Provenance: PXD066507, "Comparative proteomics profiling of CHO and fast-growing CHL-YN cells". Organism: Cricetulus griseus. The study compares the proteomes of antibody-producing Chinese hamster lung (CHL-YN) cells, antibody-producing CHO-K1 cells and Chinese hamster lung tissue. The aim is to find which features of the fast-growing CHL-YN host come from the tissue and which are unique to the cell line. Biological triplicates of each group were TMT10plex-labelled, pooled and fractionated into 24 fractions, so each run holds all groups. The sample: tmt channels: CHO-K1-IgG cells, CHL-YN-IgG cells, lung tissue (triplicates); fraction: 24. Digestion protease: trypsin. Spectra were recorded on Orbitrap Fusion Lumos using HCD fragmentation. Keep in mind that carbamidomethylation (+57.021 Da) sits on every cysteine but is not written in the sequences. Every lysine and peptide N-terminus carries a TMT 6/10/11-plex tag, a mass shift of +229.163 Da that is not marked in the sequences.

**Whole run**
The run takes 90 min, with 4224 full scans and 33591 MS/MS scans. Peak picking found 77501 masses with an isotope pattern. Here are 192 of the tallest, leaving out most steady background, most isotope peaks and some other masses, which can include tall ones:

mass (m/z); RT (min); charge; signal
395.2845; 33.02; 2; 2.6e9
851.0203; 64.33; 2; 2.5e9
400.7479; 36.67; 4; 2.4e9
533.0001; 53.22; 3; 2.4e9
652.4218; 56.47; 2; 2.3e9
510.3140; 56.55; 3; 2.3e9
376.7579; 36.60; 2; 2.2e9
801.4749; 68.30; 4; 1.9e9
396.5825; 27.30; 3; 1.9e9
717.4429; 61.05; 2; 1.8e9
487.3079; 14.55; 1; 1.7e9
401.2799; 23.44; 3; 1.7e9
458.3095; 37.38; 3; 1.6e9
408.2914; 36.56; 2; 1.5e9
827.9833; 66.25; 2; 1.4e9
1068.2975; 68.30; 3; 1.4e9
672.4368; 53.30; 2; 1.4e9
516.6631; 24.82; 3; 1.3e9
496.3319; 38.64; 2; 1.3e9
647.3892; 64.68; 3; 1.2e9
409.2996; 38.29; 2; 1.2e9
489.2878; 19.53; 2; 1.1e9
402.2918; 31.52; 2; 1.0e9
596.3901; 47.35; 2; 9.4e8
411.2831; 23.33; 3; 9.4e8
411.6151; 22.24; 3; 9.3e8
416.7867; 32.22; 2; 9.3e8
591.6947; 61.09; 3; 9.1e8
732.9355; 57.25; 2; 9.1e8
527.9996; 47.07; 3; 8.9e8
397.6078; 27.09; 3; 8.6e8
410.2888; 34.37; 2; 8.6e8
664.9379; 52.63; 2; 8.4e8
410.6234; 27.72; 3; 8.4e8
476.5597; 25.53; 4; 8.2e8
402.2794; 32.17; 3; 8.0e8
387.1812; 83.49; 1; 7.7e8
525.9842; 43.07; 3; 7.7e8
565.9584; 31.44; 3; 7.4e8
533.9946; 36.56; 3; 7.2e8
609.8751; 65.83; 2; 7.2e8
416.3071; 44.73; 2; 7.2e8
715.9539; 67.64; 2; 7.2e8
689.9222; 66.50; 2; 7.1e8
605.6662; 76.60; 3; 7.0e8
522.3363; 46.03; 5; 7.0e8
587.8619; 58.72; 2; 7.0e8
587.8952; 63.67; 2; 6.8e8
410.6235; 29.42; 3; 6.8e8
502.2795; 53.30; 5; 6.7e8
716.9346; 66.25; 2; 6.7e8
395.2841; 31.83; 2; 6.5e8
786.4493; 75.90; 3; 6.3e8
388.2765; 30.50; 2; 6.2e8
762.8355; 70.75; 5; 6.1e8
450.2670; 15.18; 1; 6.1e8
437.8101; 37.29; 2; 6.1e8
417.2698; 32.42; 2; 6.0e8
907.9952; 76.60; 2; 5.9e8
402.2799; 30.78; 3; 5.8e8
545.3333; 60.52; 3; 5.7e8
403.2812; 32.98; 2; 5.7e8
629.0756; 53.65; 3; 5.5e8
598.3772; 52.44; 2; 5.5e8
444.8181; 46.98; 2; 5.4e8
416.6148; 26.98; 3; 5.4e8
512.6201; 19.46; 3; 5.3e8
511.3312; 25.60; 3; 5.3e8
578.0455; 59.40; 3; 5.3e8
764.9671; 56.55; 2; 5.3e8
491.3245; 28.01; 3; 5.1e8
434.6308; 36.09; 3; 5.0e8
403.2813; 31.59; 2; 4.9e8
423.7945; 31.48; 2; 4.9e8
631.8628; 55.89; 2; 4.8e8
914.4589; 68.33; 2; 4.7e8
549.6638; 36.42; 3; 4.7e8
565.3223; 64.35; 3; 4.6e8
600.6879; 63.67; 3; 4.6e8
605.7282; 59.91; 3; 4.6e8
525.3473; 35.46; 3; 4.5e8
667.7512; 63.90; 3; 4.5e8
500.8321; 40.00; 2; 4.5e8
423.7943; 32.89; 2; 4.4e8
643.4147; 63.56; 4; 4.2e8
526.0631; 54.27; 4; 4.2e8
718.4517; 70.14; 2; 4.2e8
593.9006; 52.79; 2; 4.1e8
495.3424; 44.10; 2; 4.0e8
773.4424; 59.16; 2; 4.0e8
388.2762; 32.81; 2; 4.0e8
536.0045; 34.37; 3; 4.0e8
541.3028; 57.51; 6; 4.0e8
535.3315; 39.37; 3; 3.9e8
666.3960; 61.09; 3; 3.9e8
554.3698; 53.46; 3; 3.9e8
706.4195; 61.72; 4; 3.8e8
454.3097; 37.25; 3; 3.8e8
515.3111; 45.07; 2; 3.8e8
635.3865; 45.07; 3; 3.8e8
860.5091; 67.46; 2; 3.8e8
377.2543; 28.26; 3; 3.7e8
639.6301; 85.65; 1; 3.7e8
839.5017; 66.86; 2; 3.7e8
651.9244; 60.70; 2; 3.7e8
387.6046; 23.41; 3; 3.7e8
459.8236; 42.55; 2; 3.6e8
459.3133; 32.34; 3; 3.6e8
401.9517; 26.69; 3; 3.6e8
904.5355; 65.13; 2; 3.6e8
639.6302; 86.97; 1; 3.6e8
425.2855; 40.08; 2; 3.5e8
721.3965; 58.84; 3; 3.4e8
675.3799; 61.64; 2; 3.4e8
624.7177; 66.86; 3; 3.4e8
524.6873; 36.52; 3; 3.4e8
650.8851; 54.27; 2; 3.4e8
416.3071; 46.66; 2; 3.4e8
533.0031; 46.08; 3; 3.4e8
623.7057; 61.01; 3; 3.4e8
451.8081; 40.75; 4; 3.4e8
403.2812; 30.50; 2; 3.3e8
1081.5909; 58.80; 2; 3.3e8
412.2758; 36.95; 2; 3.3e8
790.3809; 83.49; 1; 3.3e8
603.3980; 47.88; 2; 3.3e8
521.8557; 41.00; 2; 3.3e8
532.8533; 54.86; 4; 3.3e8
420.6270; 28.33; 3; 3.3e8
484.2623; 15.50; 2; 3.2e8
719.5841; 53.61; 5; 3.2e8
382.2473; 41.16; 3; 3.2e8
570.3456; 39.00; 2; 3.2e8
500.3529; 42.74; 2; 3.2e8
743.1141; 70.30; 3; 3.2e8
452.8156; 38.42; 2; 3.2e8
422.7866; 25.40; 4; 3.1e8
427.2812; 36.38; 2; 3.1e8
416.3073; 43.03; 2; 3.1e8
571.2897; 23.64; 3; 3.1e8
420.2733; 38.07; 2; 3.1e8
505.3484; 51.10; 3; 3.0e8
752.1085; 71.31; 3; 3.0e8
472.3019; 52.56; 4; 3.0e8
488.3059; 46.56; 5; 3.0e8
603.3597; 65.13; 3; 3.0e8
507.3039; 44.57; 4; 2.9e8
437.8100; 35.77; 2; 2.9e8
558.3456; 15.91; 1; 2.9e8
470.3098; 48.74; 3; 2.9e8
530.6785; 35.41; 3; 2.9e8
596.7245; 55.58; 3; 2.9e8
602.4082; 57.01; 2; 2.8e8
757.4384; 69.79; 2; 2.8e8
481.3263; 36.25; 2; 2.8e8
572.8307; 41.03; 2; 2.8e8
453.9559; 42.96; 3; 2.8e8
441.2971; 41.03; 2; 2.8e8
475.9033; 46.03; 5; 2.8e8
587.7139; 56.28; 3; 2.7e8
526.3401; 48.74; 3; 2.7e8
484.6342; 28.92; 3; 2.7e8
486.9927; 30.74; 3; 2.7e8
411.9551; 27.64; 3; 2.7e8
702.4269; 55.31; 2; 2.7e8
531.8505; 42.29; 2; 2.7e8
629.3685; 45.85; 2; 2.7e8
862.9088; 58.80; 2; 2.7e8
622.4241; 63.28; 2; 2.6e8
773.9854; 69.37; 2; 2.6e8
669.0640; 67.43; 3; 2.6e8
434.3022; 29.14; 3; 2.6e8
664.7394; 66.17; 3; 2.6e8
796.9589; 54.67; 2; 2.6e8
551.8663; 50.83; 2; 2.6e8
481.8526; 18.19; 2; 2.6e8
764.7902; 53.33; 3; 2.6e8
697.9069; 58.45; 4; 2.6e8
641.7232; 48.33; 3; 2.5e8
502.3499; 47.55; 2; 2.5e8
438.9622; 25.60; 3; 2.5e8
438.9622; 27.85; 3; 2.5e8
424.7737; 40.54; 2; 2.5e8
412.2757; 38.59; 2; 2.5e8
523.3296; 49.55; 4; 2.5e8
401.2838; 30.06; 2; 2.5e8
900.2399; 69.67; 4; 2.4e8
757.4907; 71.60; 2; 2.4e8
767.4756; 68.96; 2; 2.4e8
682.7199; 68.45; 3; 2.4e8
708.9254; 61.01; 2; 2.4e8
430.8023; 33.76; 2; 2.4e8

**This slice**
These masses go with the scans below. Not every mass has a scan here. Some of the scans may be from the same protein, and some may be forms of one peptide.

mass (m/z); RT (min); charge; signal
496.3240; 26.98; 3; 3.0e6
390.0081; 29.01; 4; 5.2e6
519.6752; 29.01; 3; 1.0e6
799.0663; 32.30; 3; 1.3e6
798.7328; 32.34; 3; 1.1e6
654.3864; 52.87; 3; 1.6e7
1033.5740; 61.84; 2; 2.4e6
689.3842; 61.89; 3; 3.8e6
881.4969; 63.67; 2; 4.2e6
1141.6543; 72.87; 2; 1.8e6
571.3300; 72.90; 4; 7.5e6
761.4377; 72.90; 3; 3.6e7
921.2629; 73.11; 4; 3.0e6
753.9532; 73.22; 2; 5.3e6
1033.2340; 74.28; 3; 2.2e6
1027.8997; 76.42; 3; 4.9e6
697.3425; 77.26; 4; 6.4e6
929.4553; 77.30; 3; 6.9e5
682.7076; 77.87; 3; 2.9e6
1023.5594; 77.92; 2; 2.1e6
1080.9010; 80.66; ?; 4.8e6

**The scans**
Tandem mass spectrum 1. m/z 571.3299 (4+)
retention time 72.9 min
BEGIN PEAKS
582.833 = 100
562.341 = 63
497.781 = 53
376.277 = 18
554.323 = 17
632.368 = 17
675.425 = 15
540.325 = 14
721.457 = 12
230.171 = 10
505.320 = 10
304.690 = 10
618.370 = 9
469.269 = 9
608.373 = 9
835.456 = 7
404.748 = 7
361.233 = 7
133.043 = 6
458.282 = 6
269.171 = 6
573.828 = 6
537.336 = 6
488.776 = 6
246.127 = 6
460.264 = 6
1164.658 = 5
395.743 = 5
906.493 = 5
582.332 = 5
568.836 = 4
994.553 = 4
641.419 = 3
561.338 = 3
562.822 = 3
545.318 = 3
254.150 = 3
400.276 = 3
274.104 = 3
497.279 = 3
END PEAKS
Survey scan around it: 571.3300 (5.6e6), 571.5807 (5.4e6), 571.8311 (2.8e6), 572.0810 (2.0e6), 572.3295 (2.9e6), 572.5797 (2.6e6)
Possible sequences: {"VAHALSEGLGVIACIGEK": 0.99}
Matched peaks: {"376.277": "y1", "505.320": "y2", "562.341": "y3", "675.425": "y4", "835.456": "y5", "906.493": "y6", "400.276": "b2", "537.336": "b3", "269.171": "b3(2+)", "608.373": "b4", "304.690": "b4(2+)", "721.457": "b5", "361.233": "b5(2+)", "404.748": "b6(2+)", "469.269": "b7(2+)", "994.553": "b8", "497.781": "b8(2+)", "554.323": "b9(2+)", "1164.658": "b10", "582.833": "b10(2+)", "632.368": "b11(2+)", "545.318": "y3-NH3", "395.743": "b6-H2O(2+)", "460.264": "b7-H2O(2+)", "488.776": "b8-H2O(2+)", "573.828": "b10-H2O(2+)", "274.104": "int. SEG", "133.043": "immonium C(cam)", "230.171": "intact tag"}

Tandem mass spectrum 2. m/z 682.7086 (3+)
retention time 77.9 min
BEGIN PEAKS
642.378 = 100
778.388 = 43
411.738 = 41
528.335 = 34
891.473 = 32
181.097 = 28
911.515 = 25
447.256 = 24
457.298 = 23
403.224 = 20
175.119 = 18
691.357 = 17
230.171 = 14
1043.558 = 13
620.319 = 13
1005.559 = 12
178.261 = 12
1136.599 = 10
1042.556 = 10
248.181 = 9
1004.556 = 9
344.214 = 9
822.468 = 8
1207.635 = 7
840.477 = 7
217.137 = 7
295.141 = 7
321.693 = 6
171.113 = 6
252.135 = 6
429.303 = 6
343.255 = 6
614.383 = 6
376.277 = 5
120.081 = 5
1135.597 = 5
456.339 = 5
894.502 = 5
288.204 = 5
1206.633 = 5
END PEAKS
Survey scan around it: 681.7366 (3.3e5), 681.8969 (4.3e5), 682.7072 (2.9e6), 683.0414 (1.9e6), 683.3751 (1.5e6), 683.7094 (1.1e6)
Possible sequences: {"NIANPTAMLLSASNMLR": 0.99}
Matched peaks: {"175.119": "y1", "288.204": "y2", "620.319": "y5", "691.357": "y6", "778.388": "y7", "891.473": "y8", "1004.556": "y9", "1135.597": "y10", "1206.633": "y11", "344.214": "b1", "457.298": "b2", "528.335": "b3", "642.378": "b4", "840.477": "b6", "911.515": "b7", "1042.556": "b8", "822.468": "b6-H2O", "429.303": "a2", "614.383": "a4", "230.171": "intact tag"}

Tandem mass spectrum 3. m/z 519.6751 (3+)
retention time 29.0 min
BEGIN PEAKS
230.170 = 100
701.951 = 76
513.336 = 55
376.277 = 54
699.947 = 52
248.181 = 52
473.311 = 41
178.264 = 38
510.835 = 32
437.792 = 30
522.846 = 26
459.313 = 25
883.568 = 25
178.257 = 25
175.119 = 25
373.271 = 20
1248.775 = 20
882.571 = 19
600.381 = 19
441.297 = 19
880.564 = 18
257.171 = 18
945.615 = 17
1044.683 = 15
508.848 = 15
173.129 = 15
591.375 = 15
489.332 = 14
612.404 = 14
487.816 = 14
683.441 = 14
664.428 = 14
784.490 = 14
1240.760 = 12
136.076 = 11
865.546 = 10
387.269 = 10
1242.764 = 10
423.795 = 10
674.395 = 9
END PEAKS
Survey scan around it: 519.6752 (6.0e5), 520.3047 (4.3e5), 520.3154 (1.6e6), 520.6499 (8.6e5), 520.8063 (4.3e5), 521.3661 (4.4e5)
Possible sequences: {"SKVTAVHK": 0.99}
Matched peaks: {"376.277": "y1", "513.336": "y2", "257.171": "y2(2+)", "612.404": "y3", "683.441": "y4", "784.490": "y5", "387.269": "b3(2+)", "437.792": "b4(2+)", "945.615": "b5", "473.311": "b5(2+)", "1044.683": "b6", "522.846": "b6(2+)", "591.375": "b7(2+)", "865.546": "y6-H2O", "230.170": "intact tag"}

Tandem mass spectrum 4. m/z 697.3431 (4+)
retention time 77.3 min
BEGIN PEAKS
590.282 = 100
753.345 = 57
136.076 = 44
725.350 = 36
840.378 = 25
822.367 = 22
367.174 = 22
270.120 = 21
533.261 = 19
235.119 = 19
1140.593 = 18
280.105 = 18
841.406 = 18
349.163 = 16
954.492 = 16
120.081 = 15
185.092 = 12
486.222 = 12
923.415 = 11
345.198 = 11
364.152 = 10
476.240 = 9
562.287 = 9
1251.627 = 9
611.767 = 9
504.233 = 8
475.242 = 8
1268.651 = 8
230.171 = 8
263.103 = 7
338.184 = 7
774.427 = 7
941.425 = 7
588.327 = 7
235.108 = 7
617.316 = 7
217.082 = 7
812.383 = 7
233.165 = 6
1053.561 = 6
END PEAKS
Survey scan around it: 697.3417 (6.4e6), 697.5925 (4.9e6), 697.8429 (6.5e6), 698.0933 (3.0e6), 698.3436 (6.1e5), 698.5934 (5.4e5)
Possible sequences: {"DMGGYSTTTDFIQSVISHLHPHGG": 0.99}
Matched peaks: {"270.120": "y3", "367.174": "y4", "504.233": "y5", "617.316": "y6", "841.406": "y8", "954.492": "y9", "1053.561": "y10", "1140.593": "y11", "1268.651": "y12", "345.198": "b1", "476.240": "b2", "533.261": "b3", "590.282": "b4", "753.345": "b5", "840.378": "b6", "941.425": "b7", "349.163": "y4-H2O", "1251.627": "y12-NH3", "822.367": "b6-H2O", "923.415": "b7-H2O", "562.287": "a4", "725.350": "a5", "812.383": "a6", "217.082": "int. TD", "235.108": "int. DF-CO", "235.119": "int. HP", "263.103": "int. DF", "338.184": "int. ISH", "364.152": "int. TDF", "475.242": "int. SHLH", "120.081": "immonium F", "136.076": "immonium Y", "230.171": "intact tag"}

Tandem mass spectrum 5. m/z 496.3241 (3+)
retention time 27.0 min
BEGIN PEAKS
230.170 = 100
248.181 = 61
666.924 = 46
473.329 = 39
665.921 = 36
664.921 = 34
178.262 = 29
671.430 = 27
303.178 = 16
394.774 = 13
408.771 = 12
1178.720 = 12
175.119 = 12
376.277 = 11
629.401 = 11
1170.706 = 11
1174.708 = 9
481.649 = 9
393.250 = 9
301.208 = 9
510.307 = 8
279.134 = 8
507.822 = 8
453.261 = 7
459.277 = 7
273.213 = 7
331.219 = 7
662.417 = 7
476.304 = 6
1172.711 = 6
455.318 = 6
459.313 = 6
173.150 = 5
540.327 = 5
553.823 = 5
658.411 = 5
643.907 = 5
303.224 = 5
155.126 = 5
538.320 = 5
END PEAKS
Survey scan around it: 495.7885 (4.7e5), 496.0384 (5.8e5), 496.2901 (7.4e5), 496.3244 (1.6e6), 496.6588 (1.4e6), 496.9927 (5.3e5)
Possible sequences: {"TQKPTPK": 0.99}
Matched peaks: {"376.277": "y1", "473.329": "y2", "671.430": "y4", "331.219": "b1", "459.277": "b2", "408.771": "b3(2+)", "507.822": "b5(2+)", "455.318": "y2-H2O", "303.224": "a1", "230.170": "intact tag"}

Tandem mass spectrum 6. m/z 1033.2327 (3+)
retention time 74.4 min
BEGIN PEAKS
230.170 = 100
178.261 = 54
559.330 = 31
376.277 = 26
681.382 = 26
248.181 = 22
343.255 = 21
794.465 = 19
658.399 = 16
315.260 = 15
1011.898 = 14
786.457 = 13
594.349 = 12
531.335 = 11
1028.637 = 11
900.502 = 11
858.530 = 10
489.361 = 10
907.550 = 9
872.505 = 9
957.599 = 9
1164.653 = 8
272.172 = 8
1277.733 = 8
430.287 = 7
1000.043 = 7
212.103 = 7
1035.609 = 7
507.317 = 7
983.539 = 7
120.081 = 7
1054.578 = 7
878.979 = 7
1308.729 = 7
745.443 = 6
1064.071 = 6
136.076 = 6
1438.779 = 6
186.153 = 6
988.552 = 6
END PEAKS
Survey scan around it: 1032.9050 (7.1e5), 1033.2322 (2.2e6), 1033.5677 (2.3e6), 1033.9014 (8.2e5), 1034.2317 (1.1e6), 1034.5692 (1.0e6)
Possible sequences: {"LSEVQNM(ox)ASEEKLEQLLSSMK": 0.99}
Matched peaks: {"376.277": "y1", "507.317": "y2", "594.349": "y3", "681.382": "y4", "794.465": "y5", "907.550": "y6", "1035.609": "y7", "1164.653": "y8", "1277.733": "y9", "343.255": "b1", "430.287": "b2", "559.330": "b3", "658.399": "b4", "786.457": "b5", "900.502": "b6", "983.539": "b7-CH4SO", "1054.578": "b8-CH4SO", "315.260": "a1", "531.335": "a3", "872.505": "a6", "1011.898": "p-CH4SO(3+)", "230.170": "intact tag"}

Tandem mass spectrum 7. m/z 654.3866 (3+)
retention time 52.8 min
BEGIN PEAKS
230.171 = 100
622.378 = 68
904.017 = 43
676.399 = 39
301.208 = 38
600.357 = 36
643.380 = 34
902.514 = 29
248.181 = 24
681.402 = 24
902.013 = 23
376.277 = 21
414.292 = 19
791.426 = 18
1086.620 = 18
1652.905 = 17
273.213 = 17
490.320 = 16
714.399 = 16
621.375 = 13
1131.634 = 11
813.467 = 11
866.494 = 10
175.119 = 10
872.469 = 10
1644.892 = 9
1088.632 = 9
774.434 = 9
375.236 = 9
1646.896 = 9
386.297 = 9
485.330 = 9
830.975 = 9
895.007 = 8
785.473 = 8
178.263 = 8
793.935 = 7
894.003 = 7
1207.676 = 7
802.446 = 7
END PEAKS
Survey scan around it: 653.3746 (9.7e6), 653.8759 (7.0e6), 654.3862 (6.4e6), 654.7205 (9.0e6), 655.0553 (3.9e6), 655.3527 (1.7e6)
Possible sequences: {"AIADNVKDWNK": 0.99}
Matched peaks: {"376.277": "y1", "490.320": "y2", "676.399": "y3", "791.426": "y4", "681.402": "y7(2+)", "774.434": "y9(2+)", "830.975": "y10(2+)", "301.208": "b1", "414.292": "b2", "485.330": "b3", "600.357": "b4", "714.399": "b5", "813.467": "b6", "643.380": "b8(2+)", "273.213": "a1", "386.297": "a2", "785.473": "a6", "230.171": "intact tag"}

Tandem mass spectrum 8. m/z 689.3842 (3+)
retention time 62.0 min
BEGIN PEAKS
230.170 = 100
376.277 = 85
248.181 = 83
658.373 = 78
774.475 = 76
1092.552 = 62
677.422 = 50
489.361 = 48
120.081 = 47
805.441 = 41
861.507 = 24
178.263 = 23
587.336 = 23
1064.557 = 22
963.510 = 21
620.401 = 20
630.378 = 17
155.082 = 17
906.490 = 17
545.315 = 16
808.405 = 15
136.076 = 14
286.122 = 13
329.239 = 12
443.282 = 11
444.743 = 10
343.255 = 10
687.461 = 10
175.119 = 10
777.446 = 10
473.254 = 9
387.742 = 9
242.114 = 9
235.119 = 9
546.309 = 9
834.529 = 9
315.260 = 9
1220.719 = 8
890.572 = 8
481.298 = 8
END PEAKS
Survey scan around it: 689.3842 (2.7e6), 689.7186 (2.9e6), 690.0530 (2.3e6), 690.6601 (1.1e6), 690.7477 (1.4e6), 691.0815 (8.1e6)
Possible sequences: {"VNSGAFTGEISPGMIK": 0.99}
Matched peaks: {"376.277": "y1", "489.361": "y2", "620.401": "y3", "677.422": "y4", "774.475": "y5", "387.742": "y5(2+)", "861.507": "y6", "329.239": "b1", "443.282": "b2", "587.336": "b4", "658.373": "b5", "805.441": "b6", "906.490": "b7", "963.510": "b8", "1092.552": "b9", "630.378": "a5", "777.446": "a6", "1064.557": "a9", "155.082": "int. PG", "242.114": "int. SPG", "286.122": "int. PGM", "120.081": "immonium F", "230.170": "intact tag"}

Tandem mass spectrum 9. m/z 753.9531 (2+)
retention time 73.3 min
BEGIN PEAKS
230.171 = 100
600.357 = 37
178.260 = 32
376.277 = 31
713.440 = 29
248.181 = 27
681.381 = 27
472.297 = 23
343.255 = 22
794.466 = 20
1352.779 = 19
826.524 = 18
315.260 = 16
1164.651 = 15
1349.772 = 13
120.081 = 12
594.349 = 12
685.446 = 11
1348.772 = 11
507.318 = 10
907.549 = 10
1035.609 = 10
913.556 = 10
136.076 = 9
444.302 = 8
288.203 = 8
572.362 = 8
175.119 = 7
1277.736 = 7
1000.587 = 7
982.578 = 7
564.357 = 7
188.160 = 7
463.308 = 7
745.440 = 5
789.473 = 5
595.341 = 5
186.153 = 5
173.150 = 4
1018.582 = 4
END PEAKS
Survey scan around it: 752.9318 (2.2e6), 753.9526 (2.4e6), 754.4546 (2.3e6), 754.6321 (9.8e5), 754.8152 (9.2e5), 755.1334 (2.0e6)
Compared with scan 6, the neutral mass is about 1590.78 Da lighter. The peaks in common include that scan's y1, y2, y3, y4, y5, y6, y7 and y8.
Possible sequences: {"LEQLLSSMK": 0.99}
Matched peaks: {"376.277": "y1", "507.318": "y2", "594.349": "y3", "681.381": "y4", "794.466": "y5", "907.549": "y6", "1035.609": "y7", "1164.651": "y8", "343.255": "b1", "472.297": "b2", "600.357": "b3", "713.440": "b4", "826.524": "b5", "913.556": "b6", "1000.587": "b7", "1018.582": "y7-NH3", "982.578": "b7-H2O", "315.260": "a1", "444.302": "a2", "572.362": "a3", "685.446": "a4", "745.440": "p-NH3(2+)", "230.171": "intact tag"}

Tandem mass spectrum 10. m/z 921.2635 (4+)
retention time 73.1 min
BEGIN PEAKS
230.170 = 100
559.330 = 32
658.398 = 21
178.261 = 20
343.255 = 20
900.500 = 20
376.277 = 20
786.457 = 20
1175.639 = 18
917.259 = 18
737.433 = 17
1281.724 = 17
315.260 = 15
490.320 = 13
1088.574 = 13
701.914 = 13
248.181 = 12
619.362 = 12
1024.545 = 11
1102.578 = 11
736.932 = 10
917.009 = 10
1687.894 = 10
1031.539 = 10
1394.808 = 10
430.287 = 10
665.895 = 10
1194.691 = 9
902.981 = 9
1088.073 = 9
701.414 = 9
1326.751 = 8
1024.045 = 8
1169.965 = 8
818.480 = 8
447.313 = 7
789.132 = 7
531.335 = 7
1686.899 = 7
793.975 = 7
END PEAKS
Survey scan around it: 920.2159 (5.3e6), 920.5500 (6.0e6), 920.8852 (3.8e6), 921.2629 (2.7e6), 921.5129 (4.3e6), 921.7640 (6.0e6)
Compared with scan 6, this peptide measures about 584.35 Da heavier. Recurring here: that scan's b1, b2, b3, b4, b5, b6 and y1.
Possible sequences: {"LSEVQNMASEEKLEQLLSSMKENK": 0.99}
Matched peaks: {"376.277": "y1", "490.320": "y2", "619.362": "y3", "1194.691": "y6", "1281.724": "y7", "1394.808": "y8", "818.480": "y10(2+)", "343.255": "b1", "430.287": "b2", "559.330": "b3", "658.398": "b4", "786.457": "b5", "900.500": "b6", "1031.539": "b7", "1102.578": "b8", "902.981": "b12(2+)", "1024.045": "b14(2+)", "1088.073": "b15(2+)", "315.260": "a1", "531.335": "a3", "917.009": "p-NH3(4+)", "230.170": "intact tag", "917.259": "p-NH3(4+) 13C", "1024.545": "b14(2+) 13C", "1088.574": "b15(2+) 13C"}

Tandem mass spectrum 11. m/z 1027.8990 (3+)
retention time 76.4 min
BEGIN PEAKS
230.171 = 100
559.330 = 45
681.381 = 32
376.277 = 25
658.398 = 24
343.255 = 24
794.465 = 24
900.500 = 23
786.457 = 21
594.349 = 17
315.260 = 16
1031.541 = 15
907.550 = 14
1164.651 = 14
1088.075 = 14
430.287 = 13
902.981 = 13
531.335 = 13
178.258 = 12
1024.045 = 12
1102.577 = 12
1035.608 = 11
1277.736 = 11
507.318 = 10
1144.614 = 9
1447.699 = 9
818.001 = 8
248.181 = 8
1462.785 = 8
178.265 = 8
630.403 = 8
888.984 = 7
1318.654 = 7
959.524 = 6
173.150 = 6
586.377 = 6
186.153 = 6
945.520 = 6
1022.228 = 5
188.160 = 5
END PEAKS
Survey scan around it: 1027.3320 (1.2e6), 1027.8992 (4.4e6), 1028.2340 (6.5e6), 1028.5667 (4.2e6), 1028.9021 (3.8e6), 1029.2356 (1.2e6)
Against scan 6, the neutral mass is about 16.00 Da lighter. Recurring here: scan 6's y2, y3, y4, y5, y6, y7, y8 and y9.
Possible sequences: {"LSEVQNMASEEKLEQLLSSMK": 0.99}
Matched peaks: {"376.277": "y1", "507.318": "y2", "594.349": "y3", "681.381": "y4", "794.465": "y5", "907.550": "y6", "1035.608": "y7", "1164.651": "y8", "1277.736": "y9", "818.001": "y10(2+)", "343.255": "b1", "430.287": "b2", "559.330": "b3", "658.398": "b4", "786.457": "b5", "900.500": "b6", "1031.541": "b7", "1102.577": "b8", "1318.654": "b10", "1447.699": "b11", "902.981": "b12(2+)", "959.524": "b13(2+)", "1024.045": "b14(2+)", "1088.075": "b15(2+)", "1144.614": "b16(2+)", "315.260": "a1", "531.335": "a3", "630.403": "a4", "1022.228": "p-NH3(3+)", "230.171": "intact tag"}

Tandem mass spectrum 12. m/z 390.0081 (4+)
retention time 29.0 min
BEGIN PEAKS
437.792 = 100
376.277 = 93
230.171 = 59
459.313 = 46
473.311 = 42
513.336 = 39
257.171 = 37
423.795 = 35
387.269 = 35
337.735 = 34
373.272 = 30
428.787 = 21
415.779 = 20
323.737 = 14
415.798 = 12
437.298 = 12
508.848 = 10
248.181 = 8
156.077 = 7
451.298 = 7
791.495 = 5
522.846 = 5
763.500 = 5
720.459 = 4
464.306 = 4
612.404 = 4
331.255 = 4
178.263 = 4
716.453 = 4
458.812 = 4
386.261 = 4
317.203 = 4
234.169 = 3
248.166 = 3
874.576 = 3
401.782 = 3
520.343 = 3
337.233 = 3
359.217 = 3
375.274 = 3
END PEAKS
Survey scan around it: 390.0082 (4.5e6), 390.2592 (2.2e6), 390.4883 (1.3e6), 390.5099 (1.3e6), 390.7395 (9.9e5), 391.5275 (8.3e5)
The same neutral mass as scan 3, in a different charge state and at about the same time. Recurring here: that scan's b3(2+), b4(2+), b5(2+), b6(2+), y1, y2, y2(2+) and y3.
Possible sequences: {"SKVTAVHK": 0.99}
Matched peaks: {"376.277": "y1", "513.336": "y2", "257.171": "y2(2+)", "612.404": "y3", "317.203": "b1", "337.735": "b2(2+)", "387.269": "b3(2+)", "874.576": "b4", "437.792": "b4(2+)", "473.311": "b5(2+)", "522.846": "b6(2+)", "428.787": "b4-H2O(2+)", "464.306": "b5-H2O(2+)", "230.171": "intact tag"}

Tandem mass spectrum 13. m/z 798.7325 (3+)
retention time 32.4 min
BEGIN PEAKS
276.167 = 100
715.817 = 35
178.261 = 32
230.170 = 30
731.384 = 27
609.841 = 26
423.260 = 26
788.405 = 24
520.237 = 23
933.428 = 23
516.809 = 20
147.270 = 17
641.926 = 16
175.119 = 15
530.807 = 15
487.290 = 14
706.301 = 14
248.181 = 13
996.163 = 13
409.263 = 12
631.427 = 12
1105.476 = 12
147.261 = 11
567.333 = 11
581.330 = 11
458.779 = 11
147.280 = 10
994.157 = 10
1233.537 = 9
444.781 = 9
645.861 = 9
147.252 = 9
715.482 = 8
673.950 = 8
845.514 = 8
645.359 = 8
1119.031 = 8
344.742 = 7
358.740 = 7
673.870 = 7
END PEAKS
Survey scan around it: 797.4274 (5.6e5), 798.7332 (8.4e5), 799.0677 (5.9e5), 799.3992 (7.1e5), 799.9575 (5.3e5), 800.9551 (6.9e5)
Possible sequences: {"KEEAGSTGAGDNLADEDTR": 0.99}
Matched peaks: {"175.119": "y1", "276.167": "y2", "520.237": "y4", "706.301": "y6", "933.428": "y8", "1105.476": "y10", "1233.537": "y12", "358.740": "b2(2+)", "845.514": "b3", "423.260": "b3(2+)", "458.779": "b4(2+)", "487.290": "b5(2+)", "530.807": "b6(2+)", "581.330": "b7(2+)", "609.841": "b8(2+)", "645.359": "b9(2+)", "673.870": "b10(2+)", "731.384": "b11(2+)", "788.405": "b12(2+)", "230.170": "intact tag", "645.861": "b9(2+) 13C"}

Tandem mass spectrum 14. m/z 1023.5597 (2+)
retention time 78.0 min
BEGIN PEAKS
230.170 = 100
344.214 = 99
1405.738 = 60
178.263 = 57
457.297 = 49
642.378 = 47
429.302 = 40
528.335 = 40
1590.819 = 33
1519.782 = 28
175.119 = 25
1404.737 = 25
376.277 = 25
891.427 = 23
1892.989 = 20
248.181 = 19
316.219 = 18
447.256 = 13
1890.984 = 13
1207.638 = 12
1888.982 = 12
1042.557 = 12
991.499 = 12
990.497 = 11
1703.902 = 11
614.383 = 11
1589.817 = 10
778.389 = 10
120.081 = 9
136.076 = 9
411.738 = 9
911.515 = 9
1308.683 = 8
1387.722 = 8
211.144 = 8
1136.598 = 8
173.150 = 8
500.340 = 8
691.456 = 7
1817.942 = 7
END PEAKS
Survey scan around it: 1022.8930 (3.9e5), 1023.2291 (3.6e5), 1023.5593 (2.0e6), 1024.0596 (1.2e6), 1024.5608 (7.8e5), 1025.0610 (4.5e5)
Same neutral mass as scan 2, in a different charge state and at about the same time. Shared peaks include that scan's b1, b2, b3, b4, b7, b8, y1 and y7.
Possible sequences: {"NIANPTAMLLSASNMLR": 0.99}
Matched peaks: {"175.119": "y1", "778.389": "y7", "1404.737": "y13", "1589.817": "y15", "344.214": "b1", "457.297": "b2", "528.335": "b3", "642.378": "b4", "911.515": "b7", "1042.557": "b8", "316.219": "a1", "429.302": "a2", "500.340": "a3", "614.383": "a4", "230.170": "intact tag"}

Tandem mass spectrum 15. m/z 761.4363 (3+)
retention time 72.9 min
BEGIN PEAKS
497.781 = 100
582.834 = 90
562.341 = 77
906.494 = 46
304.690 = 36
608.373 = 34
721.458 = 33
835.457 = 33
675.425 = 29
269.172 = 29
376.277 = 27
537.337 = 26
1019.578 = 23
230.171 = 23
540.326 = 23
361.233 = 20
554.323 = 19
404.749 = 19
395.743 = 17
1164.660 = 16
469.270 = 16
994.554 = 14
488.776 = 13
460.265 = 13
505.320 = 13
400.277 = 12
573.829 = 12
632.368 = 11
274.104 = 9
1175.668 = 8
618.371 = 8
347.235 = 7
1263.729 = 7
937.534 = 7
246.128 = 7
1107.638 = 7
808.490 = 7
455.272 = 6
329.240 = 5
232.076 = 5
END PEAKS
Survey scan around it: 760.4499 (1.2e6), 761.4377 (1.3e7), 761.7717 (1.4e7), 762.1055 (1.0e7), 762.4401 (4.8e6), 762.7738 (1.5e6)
Same neutral mass as scan 1, in a different charge state and at about the same time. Recurring here: scan 1's b10(2+), b11(2+), y1, y2, y3, y4, y5 and y6.
Possible sequences: {"VAHALSEGLGVIACIGEK": 0.99}
Matched peaks: {"376.277": "y1", "505.320": "y2", "562.341": "y3", "675.425": "y4", "835.457": "y5", "906.494": "y6", "1019.578": "y7", "1175.668": "y9", "329.240": "b1", "400.277": "b2", "537.337": "b3", "269.172": "b3(2+)", "608.373": "b4", "304.690": "b4(2+)", "721.458": "b5", "361.233": "b5(2+)", "808.490": "b6", "404.749": "b6(2+)", "937.534": "b7", "469.270": "b7(2+)", "994.554": "b8", "497.781": "b8(2+)", "1107.638": "b9", "554.323": "b9(2+)", "1164.660": "b10", "582.834": "b10(2+)", "1263.729": "b11", "632.368": "b11(2+)", "395.743": "b6-H2O(2+)", "460.265": "b7-H2O(2+)", "488.776": "b8-H2O(2+)", "573.829": "b10-H2O(2+)", "232.076": "int. AC", "274.104": "int. SEG", "230.171": "intact tag"}

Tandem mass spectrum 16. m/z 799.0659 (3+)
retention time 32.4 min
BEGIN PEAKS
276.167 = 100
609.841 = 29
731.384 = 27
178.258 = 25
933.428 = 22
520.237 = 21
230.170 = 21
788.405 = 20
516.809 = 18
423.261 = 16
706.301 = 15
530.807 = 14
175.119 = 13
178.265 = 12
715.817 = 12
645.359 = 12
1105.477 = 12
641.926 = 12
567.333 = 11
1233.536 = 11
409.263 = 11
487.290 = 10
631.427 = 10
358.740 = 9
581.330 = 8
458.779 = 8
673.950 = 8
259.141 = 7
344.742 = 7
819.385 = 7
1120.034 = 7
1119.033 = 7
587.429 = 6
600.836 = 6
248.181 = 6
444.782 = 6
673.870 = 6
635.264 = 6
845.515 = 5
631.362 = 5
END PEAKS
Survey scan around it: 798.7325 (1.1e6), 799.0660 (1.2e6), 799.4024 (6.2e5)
Possible sequences: {"KEEAGSTGAGDNLADEDTR with an M+1 precursor": 0.99}
Matched peaks: {"175.119": "y1", "276.167": "y2", "520.237": "y4", "635.264": "y5", "706.301": "y6", "819.385": "y7", "933.428": "y8", "1105.477": "y10", "1233.536": "y12", "587.429": "b1", "358.740": "b2(2+)", "845.515": "b3", "423.261": "b3(2+)", "458.779": "b4(2+)", "487.290": "b5(2+)", "530.807": "b6(2+)", "581.330": "b7(2+)", "609.841": "b8(2+)", "645.359": "b9(2+)", "673.870": "b10(2+)", "731.384": "b11(2+)", "788.405": "b12(2+)", "259.141": "y2-NH3", "600.836": "b8-H2O(2+)", "230.170": "intact tag"}

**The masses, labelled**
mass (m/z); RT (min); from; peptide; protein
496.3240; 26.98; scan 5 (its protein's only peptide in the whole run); TQKPTPK; CUNH8orf33 (rests on one peptide)
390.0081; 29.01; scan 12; SKVTAVHK; Idh3b
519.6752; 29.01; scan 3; SKVTAVHK; Idh3b
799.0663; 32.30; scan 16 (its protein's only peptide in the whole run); KEEAGSTGAGDNLADEDTR with an M+1 precursor; Fam83h (rests on one peptide)
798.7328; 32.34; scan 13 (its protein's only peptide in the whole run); KEEAGSTGAGDNLADEDTR; Fam83h (rests on one peptide)
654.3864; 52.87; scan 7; AIADNVKDWNK; Triosephosphate isomerase (A0A8C2N272)
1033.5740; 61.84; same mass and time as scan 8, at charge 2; VNSGAFTGEISPGMIK; Triosephosphate isomerase (A0A8C2N272)
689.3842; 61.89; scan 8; VNSGAFTGEISPGMIK; Triosephosphate isomerase (A0A8C2N272)
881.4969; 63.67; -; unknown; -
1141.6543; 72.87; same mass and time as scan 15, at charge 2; VAHALSEGLGVIACIGEK; Triosephosphate isomerase (A0A8C2N272)
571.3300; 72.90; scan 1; VAHALSEGLGVIACIGEK; Triosephosphate isomerase (A0A8C2N272)
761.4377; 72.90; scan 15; VAHALSEGLGVIACIGEK; Triosephosphate isomerase (A0A8C2N272)
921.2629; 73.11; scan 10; LSEVQNMASEEKLEQLLSSMKENK; Idh3b
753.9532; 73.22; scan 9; LEQLLSSMK; Idh3b
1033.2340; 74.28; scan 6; LSEVQNM(ox)ASEEKLEQLLSSMK; Idh3b
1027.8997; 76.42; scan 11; LSEVQNMASEEKLEQLLSSMK; Idh3b
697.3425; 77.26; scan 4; DMGGYSTTTDFIQSVISHLHPHGG; Idh3b
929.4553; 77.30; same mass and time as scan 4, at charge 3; DMGGYSTTTDFIQSVISHLHPHGG; Idh3b
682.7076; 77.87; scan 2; NIANPTAMLLSASNMLR; Idh3b
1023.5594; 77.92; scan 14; NIANPTAMLLSASNMLR; Idh3b
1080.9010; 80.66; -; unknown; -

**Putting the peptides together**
- Scans 1, 7, 8 and 15: 3 peptides of Triosephosphate isomerase (A0A8C2N272). These scans cover residues 107-122, 151-168 and 187-197 of its 286 residues.
- Scans 2, 3, 4, 6, 9, 10, 11, 12 and 14: 6 peptides of Isocitrate dehydrogenase [NAD] subunit, mitochondrial (Idh3b, G3H450). These scans cover residues 85-108, 211-218, 318-334 and 362-385 of its 385 residues.